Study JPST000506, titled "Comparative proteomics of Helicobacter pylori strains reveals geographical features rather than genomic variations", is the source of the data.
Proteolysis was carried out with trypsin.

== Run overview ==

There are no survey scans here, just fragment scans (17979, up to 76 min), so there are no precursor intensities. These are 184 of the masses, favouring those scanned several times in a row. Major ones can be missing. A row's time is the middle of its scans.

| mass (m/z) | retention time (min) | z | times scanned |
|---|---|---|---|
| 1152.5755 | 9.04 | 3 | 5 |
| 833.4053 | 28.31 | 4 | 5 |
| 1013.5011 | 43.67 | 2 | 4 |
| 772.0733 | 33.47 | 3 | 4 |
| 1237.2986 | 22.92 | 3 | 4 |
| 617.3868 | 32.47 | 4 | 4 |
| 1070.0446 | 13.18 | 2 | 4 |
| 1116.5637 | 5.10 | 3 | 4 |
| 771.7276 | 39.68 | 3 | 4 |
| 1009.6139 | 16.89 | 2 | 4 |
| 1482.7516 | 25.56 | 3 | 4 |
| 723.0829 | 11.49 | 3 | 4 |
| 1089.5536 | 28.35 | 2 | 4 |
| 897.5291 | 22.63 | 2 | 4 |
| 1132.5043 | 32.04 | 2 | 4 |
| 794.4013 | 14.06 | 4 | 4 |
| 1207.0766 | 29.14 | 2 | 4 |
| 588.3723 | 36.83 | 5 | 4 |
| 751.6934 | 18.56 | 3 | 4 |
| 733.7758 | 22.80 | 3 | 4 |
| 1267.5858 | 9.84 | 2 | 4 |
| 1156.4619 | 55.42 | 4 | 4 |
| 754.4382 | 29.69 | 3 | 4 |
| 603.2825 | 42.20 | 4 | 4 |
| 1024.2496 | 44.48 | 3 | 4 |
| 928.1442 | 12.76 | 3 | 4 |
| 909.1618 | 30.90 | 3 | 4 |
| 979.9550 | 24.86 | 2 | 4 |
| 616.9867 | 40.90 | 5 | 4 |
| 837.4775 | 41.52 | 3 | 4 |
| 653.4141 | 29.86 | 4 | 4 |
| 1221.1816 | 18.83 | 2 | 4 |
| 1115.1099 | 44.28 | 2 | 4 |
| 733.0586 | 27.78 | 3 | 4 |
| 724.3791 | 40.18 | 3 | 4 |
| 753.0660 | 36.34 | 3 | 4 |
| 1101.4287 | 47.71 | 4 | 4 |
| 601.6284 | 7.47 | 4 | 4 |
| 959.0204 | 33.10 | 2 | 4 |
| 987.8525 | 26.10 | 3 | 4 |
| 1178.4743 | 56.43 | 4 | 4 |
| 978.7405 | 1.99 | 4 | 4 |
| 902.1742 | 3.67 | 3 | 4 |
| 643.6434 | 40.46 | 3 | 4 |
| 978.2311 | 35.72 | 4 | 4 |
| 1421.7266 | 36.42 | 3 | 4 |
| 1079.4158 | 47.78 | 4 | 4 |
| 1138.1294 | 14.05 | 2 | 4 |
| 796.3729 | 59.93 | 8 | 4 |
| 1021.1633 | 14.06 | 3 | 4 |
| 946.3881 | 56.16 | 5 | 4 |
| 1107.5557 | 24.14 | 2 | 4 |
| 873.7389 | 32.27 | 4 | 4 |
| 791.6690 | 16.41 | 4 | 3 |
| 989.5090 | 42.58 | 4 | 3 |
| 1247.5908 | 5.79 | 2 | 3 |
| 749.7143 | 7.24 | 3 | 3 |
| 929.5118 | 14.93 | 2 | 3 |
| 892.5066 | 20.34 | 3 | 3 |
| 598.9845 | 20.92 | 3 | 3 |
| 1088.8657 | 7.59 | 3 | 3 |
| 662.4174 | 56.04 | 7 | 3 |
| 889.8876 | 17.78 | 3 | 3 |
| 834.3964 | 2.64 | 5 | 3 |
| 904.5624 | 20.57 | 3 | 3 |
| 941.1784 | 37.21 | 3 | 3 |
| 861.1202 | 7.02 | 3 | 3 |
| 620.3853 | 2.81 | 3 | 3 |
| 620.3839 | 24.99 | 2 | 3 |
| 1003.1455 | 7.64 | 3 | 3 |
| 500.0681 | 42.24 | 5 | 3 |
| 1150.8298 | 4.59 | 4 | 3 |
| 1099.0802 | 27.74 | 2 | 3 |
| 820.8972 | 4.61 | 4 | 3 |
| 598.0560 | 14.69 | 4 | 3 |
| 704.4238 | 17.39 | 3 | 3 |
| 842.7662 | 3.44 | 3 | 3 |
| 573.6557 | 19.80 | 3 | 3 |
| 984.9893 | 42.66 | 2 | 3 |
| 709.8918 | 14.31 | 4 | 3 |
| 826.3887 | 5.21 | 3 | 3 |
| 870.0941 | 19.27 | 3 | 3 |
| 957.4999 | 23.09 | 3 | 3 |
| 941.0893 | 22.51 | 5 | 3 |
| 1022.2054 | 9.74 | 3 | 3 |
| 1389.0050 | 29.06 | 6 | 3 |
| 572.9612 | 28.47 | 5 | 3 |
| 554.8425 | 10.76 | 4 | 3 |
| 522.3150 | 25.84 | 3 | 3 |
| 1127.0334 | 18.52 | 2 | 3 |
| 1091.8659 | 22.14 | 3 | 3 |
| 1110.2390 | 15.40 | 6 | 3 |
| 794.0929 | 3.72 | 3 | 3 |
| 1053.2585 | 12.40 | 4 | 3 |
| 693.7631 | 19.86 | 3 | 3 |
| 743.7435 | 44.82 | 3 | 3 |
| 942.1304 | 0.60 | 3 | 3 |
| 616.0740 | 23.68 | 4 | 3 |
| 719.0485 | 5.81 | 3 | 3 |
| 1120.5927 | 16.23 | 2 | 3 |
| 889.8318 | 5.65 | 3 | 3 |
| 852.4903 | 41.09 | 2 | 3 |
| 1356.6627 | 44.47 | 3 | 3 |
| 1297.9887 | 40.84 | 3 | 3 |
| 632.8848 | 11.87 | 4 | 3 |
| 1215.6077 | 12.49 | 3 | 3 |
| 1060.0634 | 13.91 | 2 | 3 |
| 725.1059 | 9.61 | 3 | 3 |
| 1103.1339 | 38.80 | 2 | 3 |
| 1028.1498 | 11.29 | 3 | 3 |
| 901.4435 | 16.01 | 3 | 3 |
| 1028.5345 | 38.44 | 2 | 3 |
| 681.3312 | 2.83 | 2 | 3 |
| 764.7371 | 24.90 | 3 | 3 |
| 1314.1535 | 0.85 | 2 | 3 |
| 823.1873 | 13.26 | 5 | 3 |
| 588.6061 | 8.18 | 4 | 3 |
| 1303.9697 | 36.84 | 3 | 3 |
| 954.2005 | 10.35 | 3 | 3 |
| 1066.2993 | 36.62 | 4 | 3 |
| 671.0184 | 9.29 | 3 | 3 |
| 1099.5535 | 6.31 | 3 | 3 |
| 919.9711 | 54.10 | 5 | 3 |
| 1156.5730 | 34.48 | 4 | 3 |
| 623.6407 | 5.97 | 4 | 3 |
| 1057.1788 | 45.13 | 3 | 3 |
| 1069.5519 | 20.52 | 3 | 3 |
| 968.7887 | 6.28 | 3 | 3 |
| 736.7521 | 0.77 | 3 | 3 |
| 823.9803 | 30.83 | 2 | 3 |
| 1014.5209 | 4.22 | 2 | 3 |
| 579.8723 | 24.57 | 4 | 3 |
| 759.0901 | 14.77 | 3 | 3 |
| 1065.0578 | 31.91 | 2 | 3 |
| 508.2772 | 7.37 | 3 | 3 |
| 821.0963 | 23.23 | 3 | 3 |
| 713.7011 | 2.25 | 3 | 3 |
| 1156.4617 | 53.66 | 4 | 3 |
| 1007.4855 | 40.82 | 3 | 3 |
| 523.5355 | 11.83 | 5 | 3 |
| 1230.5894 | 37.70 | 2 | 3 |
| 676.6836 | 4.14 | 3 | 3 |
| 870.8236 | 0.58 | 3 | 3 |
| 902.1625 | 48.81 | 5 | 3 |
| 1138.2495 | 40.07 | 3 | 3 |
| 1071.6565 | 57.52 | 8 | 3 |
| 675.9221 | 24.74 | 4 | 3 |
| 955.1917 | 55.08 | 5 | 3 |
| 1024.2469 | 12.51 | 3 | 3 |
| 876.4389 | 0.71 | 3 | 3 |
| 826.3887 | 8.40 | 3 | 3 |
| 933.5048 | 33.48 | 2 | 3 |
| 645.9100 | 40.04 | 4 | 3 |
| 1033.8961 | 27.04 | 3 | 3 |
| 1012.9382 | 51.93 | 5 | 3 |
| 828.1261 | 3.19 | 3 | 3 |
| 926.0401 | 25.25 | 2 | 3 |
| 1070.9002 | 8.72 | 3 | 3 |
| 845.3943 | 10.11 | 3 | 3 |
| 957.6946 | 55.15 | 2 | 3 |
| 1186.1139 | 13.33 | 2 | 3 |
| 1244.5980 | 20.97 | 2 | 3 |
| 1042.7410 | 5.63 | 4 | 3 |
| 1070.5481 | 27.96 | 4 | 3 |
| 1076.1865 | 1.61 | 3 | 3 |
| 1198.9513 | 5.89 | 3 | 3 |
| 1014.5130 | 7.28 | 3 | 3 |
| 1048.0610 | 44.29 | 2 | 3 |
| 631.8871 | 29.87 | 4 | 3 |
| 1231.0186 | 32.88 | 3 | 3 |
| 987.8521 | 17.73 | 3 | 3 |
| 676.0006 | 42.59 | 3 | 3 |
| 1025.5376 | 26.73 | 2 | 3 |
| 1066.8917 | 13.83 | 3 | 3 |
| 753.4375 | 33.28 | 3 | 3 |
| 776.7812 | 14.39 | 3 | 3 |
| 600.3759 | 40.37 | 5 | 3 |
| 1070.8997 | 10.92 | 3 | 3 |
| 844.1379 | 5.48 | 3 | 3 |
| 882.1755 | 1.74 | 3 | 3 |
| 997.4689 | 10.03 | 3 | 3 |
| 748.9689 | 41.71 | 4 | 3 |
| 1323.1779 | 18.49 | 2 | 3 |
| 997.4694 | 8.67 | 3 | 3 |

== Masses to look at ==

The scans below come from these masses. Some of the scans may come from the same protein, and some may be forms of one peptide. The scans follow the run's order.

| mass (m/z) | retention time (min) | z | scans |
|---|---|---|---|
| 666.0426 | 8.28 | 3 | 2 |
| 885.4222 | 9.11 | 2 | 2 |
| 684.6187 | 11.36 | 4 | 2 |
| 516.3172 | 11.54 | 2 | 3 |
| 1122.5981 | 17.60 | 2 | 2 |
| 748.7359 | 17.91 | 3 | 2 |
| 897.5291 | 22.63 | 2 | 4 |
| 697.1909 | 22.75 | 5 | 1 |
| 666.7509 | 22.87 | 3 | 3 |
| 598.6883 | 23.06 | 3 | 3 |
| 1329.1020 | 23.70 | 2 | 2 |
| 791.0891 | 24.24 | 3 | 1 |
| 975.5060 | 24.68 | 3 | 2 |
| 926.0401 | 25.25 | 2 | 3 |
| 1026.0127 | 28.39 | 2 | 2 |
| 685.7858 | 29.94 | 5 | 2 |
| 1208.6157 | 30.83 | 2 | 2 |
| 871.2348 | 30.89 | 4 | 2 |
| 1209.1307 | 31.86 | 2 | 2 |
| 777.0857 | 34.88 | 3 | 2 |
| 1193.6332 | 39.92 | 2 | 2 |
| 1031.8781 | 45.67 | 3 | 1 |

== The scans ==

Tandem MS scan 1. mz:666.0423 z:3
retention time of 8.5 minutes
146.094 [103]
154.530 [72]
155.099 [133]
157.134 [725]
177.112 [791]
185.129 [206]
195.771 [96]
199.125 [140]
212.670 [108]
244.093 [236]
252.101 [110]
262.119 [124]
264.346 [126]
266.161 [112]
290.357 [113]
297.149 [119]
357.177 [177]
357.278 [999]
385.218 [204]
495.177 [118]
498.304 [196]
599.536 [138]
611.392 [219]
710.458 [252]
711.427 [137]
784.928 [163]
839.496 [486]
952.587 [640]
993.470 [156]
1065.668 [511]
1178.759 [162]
Fragment assignments:
- y_3, 385.218
- y_4, 498.304
- y_5, 611.392
- y_6, 710.458
- y_7, 839.496
- y_8, 952.587
- y_9, 1065.668
- y_10, 1178.759
- y_12^2, 711.427
- b_2, 185.129
- y_2-H2O, 266.161
- a_2, 157.134
- int(EN), 244.093
- int(NF), 262.119
- int(LEN), 357.177
Putative IDs: {"ALENFNELLIEVILTHK": "99%"}
Protein: Formyltetrahydrofolate deformylase (purU, A0AB37UX49)

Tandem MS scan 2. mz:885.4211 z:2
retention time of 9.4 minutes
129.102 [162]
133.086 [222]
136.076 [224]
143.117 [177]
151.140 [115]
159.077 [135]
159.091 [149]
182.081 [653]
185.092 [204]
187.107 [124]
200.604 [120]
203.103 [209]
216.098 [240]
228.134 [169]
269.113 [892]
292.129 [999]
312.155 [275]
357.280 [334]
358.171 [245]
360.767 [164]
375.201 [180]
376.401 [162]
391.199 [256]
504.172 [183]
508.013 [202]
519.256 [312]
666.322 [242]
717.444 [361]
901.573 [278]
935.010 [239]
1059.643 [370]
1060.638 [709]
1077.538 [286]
Fragment assignments:
- y_1, 182.081
- y_2, 269.113
- b_3, 292.129
- b_4, 391.199
- b_5, 519.256
- b_6, 666.322
- b_10-H2O, 1077.538
- int(AS), 159.077
- int(TN), 216.098
- int(VQ), 228.134
- int(FVQ), 375.201
- Imm-Y, 136.076
Putative IDs: {"SGFVQFLTNTFSTASY": "90%"}
Protein: a variant or close relative of Cag pathogenicity island protein (cagA, Q9RF16)

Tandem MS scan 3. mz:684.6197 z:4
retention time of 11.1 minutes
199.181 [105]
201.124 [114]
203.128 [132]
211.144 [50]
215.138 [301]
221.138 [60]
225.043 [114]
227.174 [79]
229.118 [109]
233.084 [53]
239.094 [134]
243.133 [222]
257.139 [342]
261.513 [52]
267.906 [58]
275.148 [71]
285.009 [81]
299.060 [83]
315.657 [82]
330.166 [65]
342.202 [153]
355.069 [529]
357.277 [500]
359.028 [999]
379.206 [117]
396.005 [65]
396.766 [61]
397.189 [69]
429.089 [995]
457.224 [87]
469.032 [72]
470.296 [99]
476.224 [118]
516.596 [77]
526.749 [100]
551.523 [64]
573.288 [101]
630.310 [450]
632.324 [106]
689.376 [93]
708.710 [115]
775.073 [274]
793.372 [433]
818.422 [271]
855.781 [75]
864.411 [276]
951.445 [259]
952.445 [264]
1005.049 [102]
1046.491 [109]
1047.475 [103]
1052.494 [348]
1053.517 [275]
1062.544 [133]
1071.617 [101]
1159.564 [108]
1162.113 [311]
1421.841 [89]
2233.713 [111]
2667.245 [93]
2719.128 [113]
Fragment assignments:
- y_3, 379.206
- y_4, 573.288
- y_5, 630.310
- y_5^2, 315.657
- y_6, 793.372
- y_6^2, 397.189
- y_7, 864.411
- y_8, 951.445
- y_8^2, 476.224
- y_9, 1052.494
- y_9^2, 526.749
- y_16^3, 632.324
- y_20^2, 1162.113
- y_20^3, 775.073
- y_22^3, 855.781
- int(IES), 330.166
- int(LDL), 342.202
- y_8 iso1, 952.445
Putative IDs: {"GIIESLDLLRPIYSLTSAYGH[Carbamidomethyl]FGR": "40%"}
Protein: S-adenosylmethionine synthase (metK, P56460), if the peptide is right

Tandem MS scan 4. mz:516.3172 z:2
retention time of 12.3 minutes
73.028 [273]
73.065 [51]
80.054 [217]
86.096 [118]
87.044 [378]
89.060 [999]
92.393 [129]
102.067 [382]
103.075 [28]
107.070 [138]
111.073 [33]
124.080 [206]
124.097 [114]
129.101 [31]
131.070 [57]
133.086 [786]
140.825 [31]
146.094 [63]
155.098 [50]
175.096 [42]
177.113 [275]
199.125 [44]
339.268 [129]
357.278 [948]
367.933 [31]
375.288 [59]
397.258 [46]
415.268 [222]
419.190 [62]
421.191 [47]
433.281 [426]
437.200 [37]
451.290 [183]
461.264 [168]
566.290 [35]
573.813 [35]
Fragment assignments: none
Putative IDs: no confident match

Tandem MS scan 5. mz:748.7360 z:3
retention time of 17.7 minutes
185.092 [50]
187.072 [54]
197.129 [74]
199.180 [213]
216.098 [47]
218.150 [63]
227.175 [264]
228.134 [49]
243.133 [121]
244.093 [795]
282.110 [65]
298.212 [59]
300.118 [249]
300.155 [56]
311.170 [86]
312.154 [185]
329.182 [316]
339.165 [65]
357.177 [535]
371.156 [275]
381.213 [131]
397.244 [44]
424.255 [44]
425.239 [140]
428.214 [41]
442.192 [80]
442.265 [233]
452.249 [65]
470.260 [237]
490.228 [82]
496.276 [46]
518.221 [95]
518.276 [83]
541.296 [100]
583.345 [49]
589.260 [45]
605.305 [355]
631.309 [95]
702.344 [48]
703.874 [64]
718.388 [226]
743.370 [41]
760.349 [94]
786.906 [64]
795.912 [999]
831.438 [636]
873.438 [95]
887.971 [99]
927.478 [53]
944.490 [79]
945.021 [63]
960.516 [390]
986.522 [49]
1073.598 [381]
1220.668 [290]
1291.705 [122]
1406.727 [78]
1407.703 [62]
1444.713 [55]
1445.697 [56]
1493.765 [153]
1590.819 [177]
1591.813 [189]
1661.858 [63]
Fragment assignments:
- y_2, 218.150
- y_3, 381.213
- y_4, 518.276
- y_5, 605.305
- y_6, 718.388
- y_8, 960.516
- y_9, 1073.598
- y_10, 1220.668
- y_11, 1291.705
- y_12, 1406.727
- y_12^2, 703.874
- y_13, 1493.765
- y_14, 1590.819
- y_14^2, 795.912
- y_15, 1661.858
- y_15^2, 831.438
- y_16^2, 887.971
- b_3, 244.093
- b_4, 357.177
- b_5, 470.260
- b_6, 583.345
- y_14-H2O^2, 786.906
- b_4-H2O, 339.165
- b_5-H2O, 452.249
- a_3, 216.098
- a_4, 329.182
- a_5, 442.265
- int(PS), 185.092
- int(GE), 187.072
- int(IL-CO), 199.180
- int(IL), 227.175
- int(EI), 243.133
- int(PSD-H2O), 282.110
- int(LIA), 298.212
- int(PSD), 300.118
- int(GEI), 300.155
- int(APSD), 371.156
- int(PSDAF), 518.221
- int(PSDAFL), 631.309
- y_14 iso1, 1591.813
Putative IDs: {"GGEILIAPSDAFLELISHYAK": "99%"}
Protein: Dihydroorotase (EGM89_03305, A0AB74KLT3)

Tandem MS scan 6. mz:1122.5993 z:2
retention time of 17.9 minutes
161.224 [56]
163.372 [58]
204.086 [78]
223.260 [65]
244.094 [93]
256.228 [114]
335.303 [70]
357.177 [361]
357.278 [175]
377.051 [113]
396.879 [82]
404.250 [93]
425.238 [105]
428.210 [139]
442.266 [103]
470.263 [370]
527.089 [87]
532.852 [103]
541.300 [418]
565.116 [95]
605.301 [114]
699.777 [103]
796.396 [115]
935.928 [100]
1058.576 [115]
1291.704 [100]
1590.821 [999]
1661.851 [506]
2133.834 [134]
The same neutral mass as scan 5, at another charge and at about the same time. Recurring here: scan 5's b_3, b_4, b_5, y_5, y_11, y_14 and y_15.
Fragment assignments:
- y_5, 605.301
- y_11, 1291.704
- y_14, 1590.821
- y_15, 1661.851
- b_3, 244.094
- b_4, 357.177
- b_5, 470.263
- a_5, 442.266
Putative IDs: {"GGEILIAPSDAFLELISHYAK": "90%"}
Protein: Dihydroorotase (EGM89_03305, A0AB74KLT3)

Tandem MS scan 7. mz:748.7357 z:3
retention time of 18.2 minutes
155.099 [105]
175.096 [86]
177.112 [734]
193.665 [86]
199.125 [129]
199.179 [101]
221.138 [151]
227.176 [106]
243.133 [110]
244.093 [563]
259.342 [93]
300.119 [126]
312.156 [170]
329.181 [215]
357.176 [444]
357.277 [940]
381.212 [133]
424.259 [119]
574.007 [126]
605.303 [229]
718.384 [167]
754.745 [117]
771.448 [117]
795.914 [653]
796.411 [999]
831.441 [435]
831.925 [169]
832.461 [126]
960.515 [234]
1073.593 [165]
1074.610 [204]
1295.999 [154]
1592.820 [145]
The same precursor as scan 5. The peaks in common include scan 5's b_3, b_4, y_3, y_5, y_6, y_8, y_9 and y_14^2.
Fragment assignments:
- y_3, 381.212
- y_5, 605.303
- y_6, 718.384
- y_8, 960.515
- y_9, 1073.593
- y_14^2, 795.914
- b_3, 244.093
- b_4, 357.176
- a_4, 329.181
- int(PSD), 300.119
- y_14^2 iso1, 796.411
Putative IDs: {"GGEILIAPSDAFLELISHYAK": "90%"}
Protein: Dihydroorotase (EGM89_03305, A0AB74KLT3)

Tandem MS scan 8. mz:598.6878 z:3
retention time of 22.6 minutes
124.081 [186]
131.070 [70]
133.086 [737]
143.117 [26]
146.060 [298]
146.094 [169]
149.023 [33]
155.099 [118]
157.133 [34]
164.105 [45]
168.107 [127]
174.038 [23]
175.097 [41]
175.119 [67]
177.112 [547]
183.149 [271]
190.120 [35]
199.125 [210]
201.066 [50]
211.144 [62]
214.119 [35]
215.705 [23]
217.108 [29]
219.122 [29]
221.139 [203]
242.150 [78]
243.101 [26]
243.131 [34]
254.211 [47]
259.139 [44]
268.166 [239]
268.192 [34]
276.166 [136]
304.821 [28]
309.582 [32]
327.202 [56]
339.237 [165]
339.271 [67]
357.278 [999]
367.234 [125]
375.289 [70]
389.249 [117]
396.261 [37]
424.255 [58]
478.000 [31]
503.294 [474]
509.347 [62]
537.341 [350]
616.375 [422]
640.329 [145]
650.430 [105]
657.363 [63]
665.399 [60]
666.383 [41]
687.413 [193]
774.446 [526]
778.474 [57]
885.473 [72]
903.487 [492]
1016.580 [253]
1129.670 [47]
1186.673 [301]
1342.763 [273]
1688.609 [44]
Fragment assignments:
- y_1, 175.119
- y_2, 276.166
- y_3, 389.249
- y_4, 503.294
- y_5, 616.375
- y_6, 687.413
- y_7, 774.446
- y_8, 903.487
- y_9, 1016.580
- y_10, 1129.670
- y_11, 1186.673
- y_13, 1342.763
- b_3, 242.150
- b_8, 665.399
- b_9, 778.474
- y_2-NH3, 259.139
- y_8-H2O, 885.473
- int(GVG), 214.119
- int(PIG), 268.166
- int(IGVG), 327.202
- int(PIGV), 367.234
- int(PIGVG), 424.255
- int(PIGVGL), 537.341
Putative IDs: {"GAIPIGVGLIESAINLTR": "99%"}
Protein: Purine-nucleoside phosphorylase (F7218_02830, A0A7K1NZK8)

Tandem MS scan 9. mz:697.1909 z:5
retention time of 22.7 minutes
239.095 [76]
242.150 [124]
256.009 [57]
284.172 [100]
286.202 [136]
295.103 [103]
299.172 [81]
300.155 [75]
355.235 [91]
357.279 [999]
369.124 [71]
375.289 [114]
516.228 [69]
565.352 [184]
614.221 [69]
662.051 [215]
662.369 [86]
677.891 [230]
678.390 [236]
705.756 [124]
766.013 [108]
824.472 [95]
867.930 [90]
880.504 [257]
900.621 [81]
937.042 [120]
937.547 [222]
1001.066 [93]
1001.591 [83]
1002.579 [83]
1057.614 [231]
Fragment assignments:
- y_2, 284.172
- y_5, 565.352
- y_15^2, 880.504
- y_16^2, 937.042
- y_17^2, 1001.066
- y_18^2, 1057.614
- b_3, 299.172
- int(LGE), 300.155
- int(IIQ), 355.235
- y_16^2 iso1, 937.547
Putative IDs: {"GIQAQETDLGELIIQLINEHPVH[Carbamidomethyl]IVVPAIHK": "20%", "GIQAQETDLGELIIQLINEH[Carbamidomethyl]PVHIVVPAIHK": "15%"}
Protein: Iron-sulfur cluster-binding protein (DD776_01115, A0A438W3E0), if the peptide is right

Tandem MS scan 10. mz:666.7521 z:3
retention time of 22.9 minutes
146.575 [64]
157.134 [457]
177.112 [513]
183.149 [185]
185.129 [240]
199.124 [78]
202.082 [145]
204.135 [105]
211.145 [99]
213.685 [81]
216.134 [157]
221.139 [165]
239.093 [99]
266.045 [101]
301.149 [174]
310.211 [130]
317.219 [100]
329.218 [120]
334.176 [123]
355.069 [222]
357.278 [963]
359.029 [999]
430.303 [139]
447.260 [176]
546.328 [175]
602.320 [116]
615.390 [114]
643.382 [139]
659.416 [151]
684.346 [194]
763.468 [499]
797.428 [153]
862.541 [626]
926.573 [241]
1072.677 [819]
Fragment assignments:
- y_2, 204.135
- y_3, 317.219
- y_4, 430.303
- y_7, 763.468
- y_8, 862.541
- y_10, 1072.677
- b_2, 185.129
- b_9, 926.573
- a_2, 157.134
- int(SNV), 301.149
- int(PIV), 310.211
- int(LSK), 329.218
- int(GYL), 334.176
- int(GYLI), 447.260
- int(PIVGYL), 643.382
Putative IDs: {"ALSNVLSKIPIVGYLILGK": "90%"}
Protein: DUF3971 domain-containing protein (F7218_05790, A0A7K1P0Y6)

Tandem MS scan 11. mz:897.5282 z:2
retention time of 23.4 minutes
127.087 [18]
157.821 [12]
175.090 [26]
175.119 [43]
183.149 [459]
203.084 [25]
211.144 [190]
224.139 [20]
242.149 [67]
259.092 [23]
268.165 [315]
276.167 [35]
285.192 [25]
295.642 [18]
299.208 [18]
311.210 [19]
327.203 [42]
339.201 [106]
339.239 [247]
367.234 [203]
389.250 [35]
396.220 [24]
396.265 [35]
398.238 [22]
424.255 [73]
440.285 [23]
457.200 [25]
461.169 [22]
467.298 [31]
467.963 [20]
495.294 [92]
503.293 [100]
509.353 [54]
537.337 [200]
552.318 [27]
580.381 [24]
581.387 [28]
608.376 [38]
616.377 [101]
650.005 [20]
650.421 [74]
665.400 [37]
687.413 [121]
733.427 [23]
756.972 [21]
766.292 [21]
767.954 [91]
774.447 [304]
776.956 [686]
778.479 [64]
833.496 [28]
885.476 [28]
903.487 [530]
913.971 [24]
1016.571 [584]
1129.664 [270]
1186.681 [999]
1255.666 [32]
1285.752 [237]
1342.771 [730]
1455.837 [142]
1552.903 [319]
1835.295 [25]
Same neutral mass as scan 8, at another charge. The peaks in common include scan 8's y_5, y_6, y_7, y_8, y_9, y_10, y_11 and y_13.
Fragment assignments:
- y_1, 175.119
- y_2, 276.167
- y_3, 389.250
- y_4, 503.293
- y_5, 616.377
- y_6, 687.413
- y_7, 774.447
- y_8, 903.487
- y_9, 1016.571
- y_10, 1129.664
- y_11, 1186.681
- y_12, 1285.752
- y_13, 1342.771
- y_14, 1455.837
- y_15, 1552.903
- y_15^2, 776.956
- y_16^2, 833.496
- b_3, 242.149
- b_4, 339.201
- b_7, 608.376
- b_8, 665.400
- b_9, 778.479
- y_8-H2O, 885.476
- y_15-H2O^2, 767.954
- b_3-H2O, 224.139
- a_4, 311.210
- a_7, 580.381
- int(IP-CO), 183.149
- int(IP), 211.144
- int(PIG), 268.165
- int(IGVG), 327.203
- int(PIGV), 367.234
- int(PIGVG), 424.255
- int(PIGVGL), 537.337
Putative IDs: {"GAIPIGVGLIESAINLTR": "99%"}
Protein: Purine-nucleoside phosphorylase (F7218_02830, A0A7K1NZK8)

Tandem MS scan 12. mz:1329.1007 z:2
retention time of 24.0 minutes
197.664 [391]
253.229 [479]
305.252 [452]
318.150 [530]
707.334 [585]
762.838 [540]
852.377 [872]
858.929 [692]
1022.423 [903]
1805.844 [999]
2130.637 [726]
Fragment assignments:
- y_9, 1022.423
- y_16, 1805.844
- b_3, 318.150
- b_7, 852.377
Putative IDs: {"M[Oxidation]GLC[Carbamidomethyl]FQVLDDIIDVTQDEEESGK": "60%"}
Protein: Polyprenyl synthetase family protein (C2842_04750, A0AAC8N0N9), if the peptide is right

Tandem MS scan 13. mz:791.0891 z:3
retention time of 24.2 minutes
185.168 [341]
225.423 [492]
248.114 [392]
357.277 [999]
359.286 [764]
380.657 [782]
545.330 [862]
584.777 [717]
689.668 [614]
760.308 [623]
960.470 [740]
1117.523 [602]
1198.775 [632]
Fragment assignments:
- y_5, 545.330
- b_6, 760.308
Putative IDs: {"M[Oxidation]QNNQQIEVLVDSIVVGDILK": "60%"}
Protein: Copper-transporting ATPase (copA, O08462), if the peptide is right

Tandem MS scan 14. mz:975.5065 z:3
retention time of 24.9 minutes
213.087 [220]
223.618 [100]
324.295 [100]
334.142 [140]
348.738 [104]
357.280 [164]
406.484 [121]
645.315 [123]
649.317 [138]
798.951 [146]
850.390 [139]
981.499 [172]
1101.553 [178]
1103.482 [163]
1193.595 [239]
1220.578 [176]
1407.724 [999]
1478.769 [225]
Fragment assignments:
- y_8, 981.499
- y_12, 1407.724
- y_13, 1478.769
- b_6, 649.317
- b_8, 850.390
- b_12, 1220.578
- b_11-H2O, 1103.482
- int(PD), 213.087
Putative IDs: {"VSSDFISNPSSVIIAPDLTFTLENMVK": "60%"}
Protein: Glyceraldehyde-3-phosphate dehydrogenase (BB451_06975, A0AB73RDJ8), if the peptide is right

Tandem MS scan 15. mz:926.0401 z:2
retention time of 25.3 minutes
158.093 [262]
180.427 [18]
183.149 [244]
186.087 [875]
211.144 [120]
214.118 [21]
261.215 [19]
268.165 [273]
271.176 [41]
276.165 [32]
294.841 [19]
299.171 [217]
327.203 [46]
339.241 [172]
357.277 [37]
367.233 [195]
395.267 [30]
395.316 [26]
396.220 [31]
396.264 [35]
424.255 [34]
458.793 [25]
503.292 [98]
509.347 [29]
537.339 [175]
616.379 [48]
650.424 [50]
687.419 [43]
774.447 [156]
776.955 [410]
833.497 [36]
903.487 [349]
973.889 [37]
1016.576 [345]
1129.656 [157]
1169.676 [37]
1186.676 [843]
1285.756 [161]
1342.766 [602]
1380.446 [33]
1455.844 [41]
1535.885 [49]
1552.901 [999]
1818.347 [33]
Against scan 11, this peptide measures about 57.02 Da heavier. Shared peaks include that scan's y_10, y_11, y_12, y_13, y_14, y_15, y_15^2 and y_16^2. Moved by the same mass: that scan's b_3 to 299.171, b_4 to 396.220.
Fragment assignments:
- y_2, 276.165
- y_4, 503.292
- y_5, 616.379
- y_6, 687.419
- y_7, 774.447
- y_8, 903.487
- y_9, 1016.576
- y_10, 1129.656
- y_11, 1186.676
- y_12, 1285.756
- y_13, 1342.766
- y_14, 1455.844
- y_15, 1552.901
- y_15^2, 776.955
- y_16^2, 833.497
- b_2, 186.087
- b_3, 299.171
- b_4, 396.220
- y_15-NH3, 1535.885
- a_2, 158.093
- a_3, 271.176
- int(IP-CO), 183.149
- int(IP), 211.144
- int(GVG), 214.118
- int(PIG), 268.165
- int(IGVG), 327.203
- int(PIGV), 367.233
- int(AIPI), 395.267
- int(PIGVG), 424.255
- int(PIGVGL), 537.339
Putative IDs: {"[Carbamidomethyl]-GAIPIGVGLIESAINLTR": "70%"}
Protein: Purine-nucleoside phosphorylase (F7218_02830, A0A7K1NZK8), if the peptide is right

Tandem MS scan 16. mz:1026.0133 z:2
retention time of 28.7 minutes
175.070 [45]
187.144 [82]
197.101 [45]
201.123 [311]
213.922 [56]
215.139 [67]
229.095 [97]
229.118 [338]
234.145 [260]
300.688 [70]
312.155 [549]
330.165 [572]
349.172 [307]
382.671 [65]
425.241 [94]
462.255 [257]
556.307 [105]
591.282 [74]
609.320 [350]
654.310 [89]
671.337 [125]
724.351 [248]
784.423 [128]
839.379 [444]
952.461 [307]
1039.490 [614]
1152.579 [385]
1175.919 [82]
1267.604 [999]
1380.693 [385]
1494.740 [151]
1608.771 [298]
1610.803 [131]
Fragment assignments:
- y_2, 234.145
- y_3, 349.172
- y_4, 462.255
- y_5, 609.320
- y_6, 724.351
- y_7, 839.379
- y_8, 952.461
- y_9, 1039.490
- y_10, 1152.579
- y_11, 1267.604
- y_12, 1380.693
- y_13, 1494.740
- y_14, 1608.771
- b_2, 229.118
- b_3, 330.165
- b_6, 671.337
- b_7, 784.423
- b_3-H2O, 312.155
- b_4-H2O, 425.241
- b_6-NH3, 654.310
- a_2, 201.123
- int(IT-CO), 187.144
- int(IT), 215.139
- int(NN), 229.095
Putative IDs: {"DITLNNIDLSIDDFLDSK": "99%"}
Protein: DUF3971 domain-containing protein (F7218_05790, A0A7K1P0Y6)

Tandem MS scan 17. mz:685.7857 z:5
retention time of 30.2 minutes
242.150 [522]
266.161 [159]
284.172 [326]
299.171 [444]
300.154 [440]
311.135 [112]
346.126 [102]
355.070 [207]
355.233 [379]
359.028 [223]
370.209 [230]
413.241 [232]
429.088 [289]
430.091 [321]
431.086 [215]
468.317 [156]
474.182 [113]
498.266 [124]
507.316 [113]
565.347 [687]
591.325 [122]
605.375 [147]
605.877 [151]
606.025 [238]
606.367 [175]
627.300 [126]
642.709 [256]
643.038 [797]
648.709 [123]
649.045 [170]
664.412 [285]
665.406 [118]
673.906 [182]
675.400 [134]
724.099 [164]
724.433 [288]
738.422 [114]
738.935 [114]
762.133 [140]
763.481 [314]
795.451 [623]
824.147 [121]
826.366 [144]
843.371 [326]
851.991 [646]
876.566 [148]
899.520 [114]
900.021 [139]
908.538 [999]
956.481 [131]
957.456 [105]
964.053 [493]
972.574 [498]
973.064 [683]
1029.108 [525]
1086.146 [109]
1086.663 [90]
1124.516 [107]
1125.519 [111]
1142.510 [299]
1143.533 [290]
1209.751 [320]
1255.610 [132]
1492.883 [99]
Fragment assignments:
- y_2, 284.172
- y_5, 565.347
- y_6, 664.412
- y_7, 763.481
- y_8, 876.566
- y_9^2, 507.316
- y_11, 1209.751
- y_11^2, 605.375
- y_12^2, 673.906
- y_13^2, 738.422
- y_14^2, 795.451
- y_15^2, 851.991
- y_16^2, 908.538
- y_16^3, 606.025
- y_17^2, 972.574
- y_17^3, 648.709
- y_18^2, 1029.108
- y_19^3, 724.099
- b_3, 299.171
- b_4, 370.209
- b_5, 498.266
- b_6, 627.300
- b_8, 843.371
- b_9, 956.481
- b_12, 1255.610
- y_2-H2O, 266.161
- y_16-H2O^2, 899.520
- y_16-NH3^2, 900.021
- y_17-NH3^2, 964.053
- b_8-NH3, 826.366
- b_11-H2O, 1124.516
- b_11-NH3, 1125.519
- int(IQ), 242.150
- int(LGE), 300.154
- int(ETD), 346.126
- int(IIQ), 355.233
- int(LGEL), 413.241
- int(LIIQ), 468.317
- int(QETD), 474.182
- y_11^2 iso1, 605.877
- y_17^3 iso1, 649.045
- y_19^3 iso1, 724.433
Putative IDs: {"GIQAQETDLGELIIQLINEHPVHIVVPAIHK": "99%"}
Protein: Iron-sulfur cluster-binding protein (DD776_01115, A0A438W3E0)

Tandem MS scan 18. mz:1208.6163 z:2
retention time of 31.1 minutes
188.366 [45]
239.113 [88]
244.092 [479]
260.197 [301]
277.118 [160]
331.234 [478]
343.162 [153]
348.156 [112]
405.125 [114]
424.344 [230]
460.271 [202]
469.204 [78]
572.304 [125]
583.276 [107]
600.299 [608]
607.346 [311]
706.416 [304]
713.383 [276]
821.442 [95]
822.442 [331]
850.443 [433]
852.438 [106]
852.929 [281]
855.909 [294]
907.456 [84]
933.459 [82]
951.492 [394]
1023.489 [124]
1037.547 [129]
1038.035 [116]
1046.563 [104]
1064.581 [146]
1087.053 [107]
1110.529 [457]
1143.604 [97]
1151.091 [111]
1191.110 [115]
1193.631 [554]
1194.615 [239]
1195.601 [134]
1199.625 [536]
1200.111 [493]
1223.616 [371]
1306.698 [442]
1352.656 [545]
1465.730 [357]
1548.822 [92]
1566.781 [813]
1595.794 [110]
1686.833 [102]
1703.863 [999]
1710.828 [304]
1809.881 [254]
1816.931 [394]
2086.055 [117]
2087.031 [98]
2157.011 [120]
Fragment assignments:
- y_2, 260.197
- y_3, 331.234
- y_4, 460.271
- y_5, 607.346
- y_6, 706.416
- y_7, 821.442
- y_9, 1023.489
- y_10, 1110.529
- y_11, 1223.616
- y_12, 1352.656
- y_13, 1465.730
- y_14, 1566.781
- y_15, 1703.863
- y_15^2, 852.438
- y_16, 1816.931
- y_19^2, 1037.547
- y_20^2, 1087.053
- y_21^2, 1151.091
- b_2, 244.092
- b_3, 343.162
- b_6, 600.299
- b_7, 713.383
- b_8, 850.443
- b_9, 951.492
- b_10, 1064.581
- b_11, 1193.631
- b_12, 1306.698
- b_15, 1595.794
- b_16, 1710.828
- b_16^2, 855.909
- b_17, 1809.881
- b_20, 2157.011
- y_15-NH3, 1686.833
- b_5-H2O, 469.204
- b_6-NH3, 583.276
- b_10-H2O, 1046.563
- a_6, 572.304
- a_8, 822.442
- p-H2O^2, 1199.625
- p-NH3^2, 1200.111
- int(HT), 239.113
- int(FE), 277.118
- int(FEA), 348.156
- int(SSDD), 405.125
Putative IDs: {"DQVSGLLHTIELSSDDVFEAIK": "99%"}
Protein: Cell shape-determining protein MreB (mreB, A0A2A6WC03)

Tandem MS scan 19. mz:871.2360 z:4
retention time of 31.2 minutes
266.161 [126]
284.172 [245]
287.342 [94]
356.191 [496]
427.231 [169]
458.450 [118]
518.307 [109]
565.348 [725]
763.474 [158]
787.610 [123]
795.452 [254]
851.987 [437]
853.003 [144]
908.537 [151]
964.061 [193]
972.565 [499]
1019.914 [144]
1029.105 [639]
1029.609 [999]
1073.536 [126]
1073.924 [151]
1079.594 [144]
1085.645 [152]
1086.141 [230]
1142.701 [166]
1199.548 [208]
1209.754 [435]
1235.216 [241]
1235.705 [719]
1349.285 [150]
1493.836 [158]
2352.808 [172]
Compared with scan 17, this peptide measures about 57.02 Da heavier. Shared peaks include scan 17's y_5, y_7, y_11, y_14^2, y_15^2, y_16^2, y_17^2 and y_18^2. Moved by the same mass: that scan's b_3 to 356.191, b_4 to 427.231.
Fragment assignments:
- y_2, 284.172
- y_5, 565.348
- y_7, 763.474
- y_11, 1209.754
- y_14^2, 795.452
- y_15^2, 851.987
- y_16^2, 908.537
- y_17^2, 972.565
- y_18^2, 1029.105
- y_19^2, 1085.645
- y_22^2, 1235.216
- y_24^2, 1349.285
- b_3, 356.191
- b_4, 427.231
- b_11, 1199.548
- y_2-H2O, 266.161
- y_17-NH3^2, 964.061
- y_18^2 iso1, 1029.609
- y_19^2 iso1, 1086.141
Putative IDs: {"[Carbamidomethyl]-GIQAQETDLGELIIQLINEHPVHIVVPAIHK": "65%"}
Protein: Iron-sulfur cluster-binding protein (DD776_01115, A0A438W3E0), if the peptide is right

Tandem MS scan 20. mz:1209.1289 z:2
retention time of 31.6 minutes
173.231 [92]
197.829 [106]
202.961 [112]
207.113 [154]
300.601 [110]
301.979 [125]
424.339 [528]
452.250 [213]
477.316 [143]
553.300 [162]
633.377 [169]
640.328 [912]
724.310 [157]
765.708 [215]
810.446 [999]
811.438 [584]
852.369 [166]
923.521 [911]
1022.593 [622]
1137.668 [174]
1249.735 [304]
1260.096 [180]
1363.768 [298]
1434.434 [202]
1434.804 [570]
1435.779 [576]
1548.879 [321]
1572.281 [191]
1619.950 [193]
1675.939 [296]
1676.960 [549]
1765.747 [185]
Fragment assignments:
- y_4, 452.250
- y_5, 553.300
- y_6, 640.328
- y_8, 810.446
- y_9, 923.521
- y_10, 1022.593
- y_12, 1249.735
- y_13, 1363.768
- y_14, 1434.804
- y_17, 1675.939
- b_6-H2O, 724.310
- b_8-H2O, 852.369
- a_2, 207.113
Putative IDs: {"AYWGTYGALANNIVIGLSTGFTK": "90%"}
Protein: a variant or close relative of Large ribosomal subunit protein uL6 (rplF, P56034)

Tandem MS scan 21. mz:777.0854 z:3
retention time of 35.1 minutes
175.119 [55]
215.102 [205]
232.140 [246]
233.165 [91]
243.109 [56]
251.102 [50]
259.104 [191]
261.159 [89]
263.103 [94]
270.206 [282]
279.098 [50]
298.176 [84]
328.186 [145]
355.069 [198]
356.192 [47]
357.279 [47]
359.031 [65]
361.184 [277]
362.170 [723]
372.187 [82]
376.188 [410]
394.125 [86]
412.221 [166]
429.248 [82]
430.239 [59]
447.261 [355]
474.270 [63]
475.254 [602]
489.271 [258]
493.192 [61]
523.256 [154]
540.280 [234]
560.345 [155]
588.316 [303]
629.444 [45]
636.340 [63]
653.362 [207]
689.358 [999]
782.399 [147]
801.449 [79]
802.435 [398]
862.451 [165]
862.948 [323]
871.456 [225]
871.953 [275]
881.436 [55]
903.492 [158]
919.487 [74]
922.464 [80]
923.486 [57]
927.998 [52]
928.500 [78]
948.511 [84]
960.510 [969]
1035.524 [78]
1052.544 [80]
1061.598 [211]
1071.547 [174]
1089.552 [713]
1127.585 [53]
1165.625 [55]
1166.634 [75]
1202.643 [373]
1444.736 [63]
Fragment assignments:
- y_1, 175.119
- y_2, 232.140
- y_3, 361.184
- y_4, 474.270
- y_6, 689.358
- y_7, 802.435
- y_8, 903.492
- y_9, 960.510
- y_10, 1089.552
- y_11, 1202.643
- y_13, 1444.736
- y_16^2, 871.456
- y_17^2, 927.998
- b_2, 215.102
- b_3, 362.170
- b_4, 475.254
- y_10-H2O, 1071.547
- y_16-H2O^2, 862.451
- y_16-NH3^2, 862.948
- y_17-NH3^2, 919.487
- a_4, 447.261
- int(FI-CO), 233.165
- int(NQ), 243.109
- int(FI), 261.159
- int(DF), 263.103
- int(LPS), 298.176
- int(LNQ), 356.192
- int(DFI), 376.188
- int(PSLN), 412.221
- int(DFIL), 489.271
- int(PSLNQ), 540.280
- int(PSLNQL), 653.362
- y_16^2 iso1, 871.953
- y_17^2 iso1, 928.500
Putative IDs: {"VDFILPSLNQLEGTITNIEGR": "99%"}
Protein: NADH dehydrogenase (B0X69_08510, A0A4Y4WQZ7)

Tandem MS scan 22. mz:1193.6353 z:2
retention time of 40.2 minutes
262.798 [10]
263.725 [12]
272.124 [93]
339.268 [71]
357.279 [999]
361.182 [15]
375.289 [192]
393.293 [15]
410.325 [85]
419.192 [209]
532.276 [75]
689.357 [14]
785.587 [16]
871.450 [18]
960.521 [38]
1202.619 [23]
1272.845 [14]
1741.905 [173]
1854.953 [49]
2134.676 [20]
Fragment assignments:
- y_3, 361.182
- y_6, 689.357
- y_16, 1741.905
- y_16^2, 871.450
- b_2, 272.124
- b_3, 419.192
- b_4, 532.276
Putative IDs: {"[Carbamidomethyl]-VDFILPSLNQLEGTITNIEGR": "35%"}
Protein: NADH dehydrogenase (B0X69_08510, A0A4Y4WQZ7), if the peptide is right

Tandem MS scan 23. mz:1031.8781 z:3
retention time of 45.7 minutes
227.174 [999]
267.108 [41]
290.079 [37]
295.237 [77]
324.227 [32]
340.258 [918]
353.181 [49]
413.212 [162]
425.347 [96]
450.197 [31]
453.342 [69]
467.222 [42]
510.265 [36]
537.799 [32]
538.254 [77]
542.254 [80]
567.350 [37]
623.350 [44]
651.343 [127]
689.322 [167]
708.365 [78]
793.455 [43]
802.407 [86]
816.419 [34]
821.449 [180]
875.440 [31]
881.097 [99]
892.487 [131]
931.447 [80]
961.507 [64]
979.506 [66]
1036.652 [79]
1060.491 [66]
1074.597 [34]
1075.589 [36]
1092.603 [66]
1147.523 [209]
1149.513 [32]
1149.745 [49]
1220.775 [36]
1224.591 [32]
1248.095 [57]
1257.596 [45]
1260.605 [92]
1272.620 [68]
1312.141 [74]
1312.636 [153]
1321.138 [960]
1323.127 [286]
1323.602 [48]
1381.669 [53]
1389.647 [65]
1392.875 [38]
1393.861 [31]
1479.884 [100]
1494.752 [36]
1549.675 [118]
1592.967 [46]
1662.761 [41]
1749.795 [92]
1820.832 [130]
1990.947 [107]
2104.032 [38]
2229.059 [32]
Fragment assignments:
- y_3, 413.212
- y_4, 542.254
- y_5, 689.322
- y_6, 802.407
- y_7, 931.447
- y_8, 1060.491
- y_9, 1147.523
- y_10, 1260.605
- y_11, 1389.647
- y_12, 1549.675
- y_13, 1662.761
- y_14, 1749.795
- y_15, 1820.832
- y_17, 1990.947
- y_18, 2104.032
- y_23^2, 1272.620
- y_24^2, 1321.138
- b_2, 227.174
- b_3, 340.258
- b_4, 453.342
- y_24-H2O^2, 1312.141
- y_24-NH3^2, 1312.636
- a_4, 425.347
- int(EH), 267.108
- int(C[Carbamidomethyl]E), 290.079
- int(LIP), 324.227
- int(PPSA), 353.181
- int(PPSAN), 467.222
Putative IDs: {"LILIPPSANALGIASIC[Carbamidomethyl]ELSEEIFEHEK": "35%", "LILIPPSANALGIASLC[Carbamidomethyl]ELSEEIFEHEK": "30%", "IILIPPSANALGIASIC[Carbamidomethyl]ELSEEIFEHEK": "30%"}
Protein: NADH dehydrogenase (B0X69_08510, A0A4Y4WQZ7)

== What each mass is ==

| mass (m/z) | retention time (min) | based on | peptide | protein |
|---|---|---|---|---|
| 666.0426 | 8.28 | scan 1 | ALENFNELLIEVILTHK | purU |
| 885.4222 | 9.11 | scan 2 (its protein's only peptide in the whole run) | SGFVQFLTNTFSTASY | a variant or close relative of cagA (rests on one peptide) |
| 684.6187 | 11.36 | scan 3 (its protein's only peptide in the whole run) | GIIESLDLLRPIYSLTSAYGH[Carbamidomethyl]FGR (only a guess) | metK, if the peptide is right (rests on one peptide) |
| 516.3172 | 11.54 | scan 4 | unlabelled | - |
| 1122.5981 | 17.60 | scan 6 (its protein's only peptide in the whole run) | GGEILIAPSDAFLELISHYAK | Dihydroorotase (A0AB74KLT3) (rests on one peptide) |
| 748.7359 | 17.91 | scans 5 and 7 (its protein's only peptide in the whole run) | GGEILIAPSDAFLELISHYAK | Dihydroorotase (A0AB74KLT3) (rests on one peptide) |
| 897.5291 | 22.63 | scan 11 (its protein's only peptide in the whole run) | GAIPIGVGLIESAINLTR | Purine-nucleoside phosphorylase (A0A7K1NZK8) (rests on one peptide) |
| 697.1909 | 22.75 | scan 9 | GIQAQETDLGELIIQLINEHPVH[Carbamidomethyl]IVVPAIHK (only a guess) | Iron-sulfur cluster-binding protein (A0A438W3E0), if the peptide is right |
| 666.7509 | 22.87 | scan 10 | ALSNVLSKIPIVGYLILGK | DUF3971 domain-containing protein (A0A7K1P0Y6) |
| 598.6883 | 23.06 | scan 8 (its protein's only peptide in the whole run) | GAIPIGVGLIESAINLTR | Purine-nucleoside phosphorylase (A0A7K1NZK8) (rests on one peptide) |
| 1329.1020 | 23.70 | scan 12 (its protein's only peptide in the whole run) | M[Oxidation]GLC[Carbamidomethyl]FQVLDDIIDVTQDEEESGK (uncertain) | Polyprenyl synthetase family protein (A0AAC8N0N9), if the peptide is right (rests on one peptide) |
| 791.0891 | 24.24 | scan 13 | M[Oxidation]QNNQQIEVLVDSIVVGDILK (uncertain) | copA, if the peptide is right |
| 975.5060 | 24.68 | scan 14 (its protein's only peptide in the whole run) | VSSDFISNPSSVIIAPDLTFTLENMVK (uncertain) | Glyceraldehyde-3-phosphate dehydrogenase (A0AB73RDJ8), if the peptide is right (rests on one peptide) |
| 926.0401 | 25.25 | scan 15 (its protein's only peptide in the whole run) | [Carbamidomethyl]-GAIPIGVGLIESAINLTR (uncertain) | Purine-nucleoside phosphorylase (A0A7K1NZK8), if the peptide is right (rests on one peptide) |
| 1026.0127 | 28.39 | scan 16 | DITLNNIDLSIDDFLDSK | DUF3971 domain-containing protein (A0A7K1P0Y6) |
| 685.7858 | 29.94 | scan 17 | GIQAQETDLGELIIQLINEHPVHIVVPAIHK | Iron-sulfur cluster-binding protein (A0A438W3E0) |
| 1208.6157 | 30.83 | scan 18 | DQVSGLLHTIELSSDDVFEAIK | mreB |
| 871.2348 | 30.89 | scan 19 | [Carbamidomethyl]-GIQAQETDLGELIIQLINEHPVHIVVPAIHK (uncertain) | Iron-sulfur cluster-binding protein (A0A438W3E0), if the peptide is right |
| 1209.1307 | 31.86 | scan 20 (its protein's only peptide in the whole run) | AYWGTYGALANNIVIGLSTGFTK | a variant or close relative of rplF (rests on one peptide) |
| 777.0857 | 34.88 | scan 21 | VDFILPSLNQLEGTITNIEGR | NADH dehydrogenase (A0A4Y4WQZ7) |
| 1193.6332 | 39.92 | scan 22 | [Carbamidomethyl]-VDFILPSLNQLEGTITNIEGR (only a guess) | NADH dehydrogenase (A0A4Y4WQZ7), if the peptide is right |
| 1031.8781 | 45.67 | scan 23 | LILIPPSANALGIASIC[Carbamidomethyl]ELSEEIFEHEK (I or L uncertain) | NADH dehydrogenase (A0A4Y4WQZ7) |

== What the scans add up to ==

- Scans 10 and 16: 2 peptides of DUF3971 domain-containing protein (F7218_05790, A0A7K1P0Y6). These scans cover residues 655-672 and 901-919 of its 977 residues.
- Scans 21 and 23: 2 peptides of NADH dehydrogenase (B0X69_08510, A0A4Y4WQZ7). These scans cover residues 588-615 and 642-662 of its 854 residues. Scan 22 may belong here too.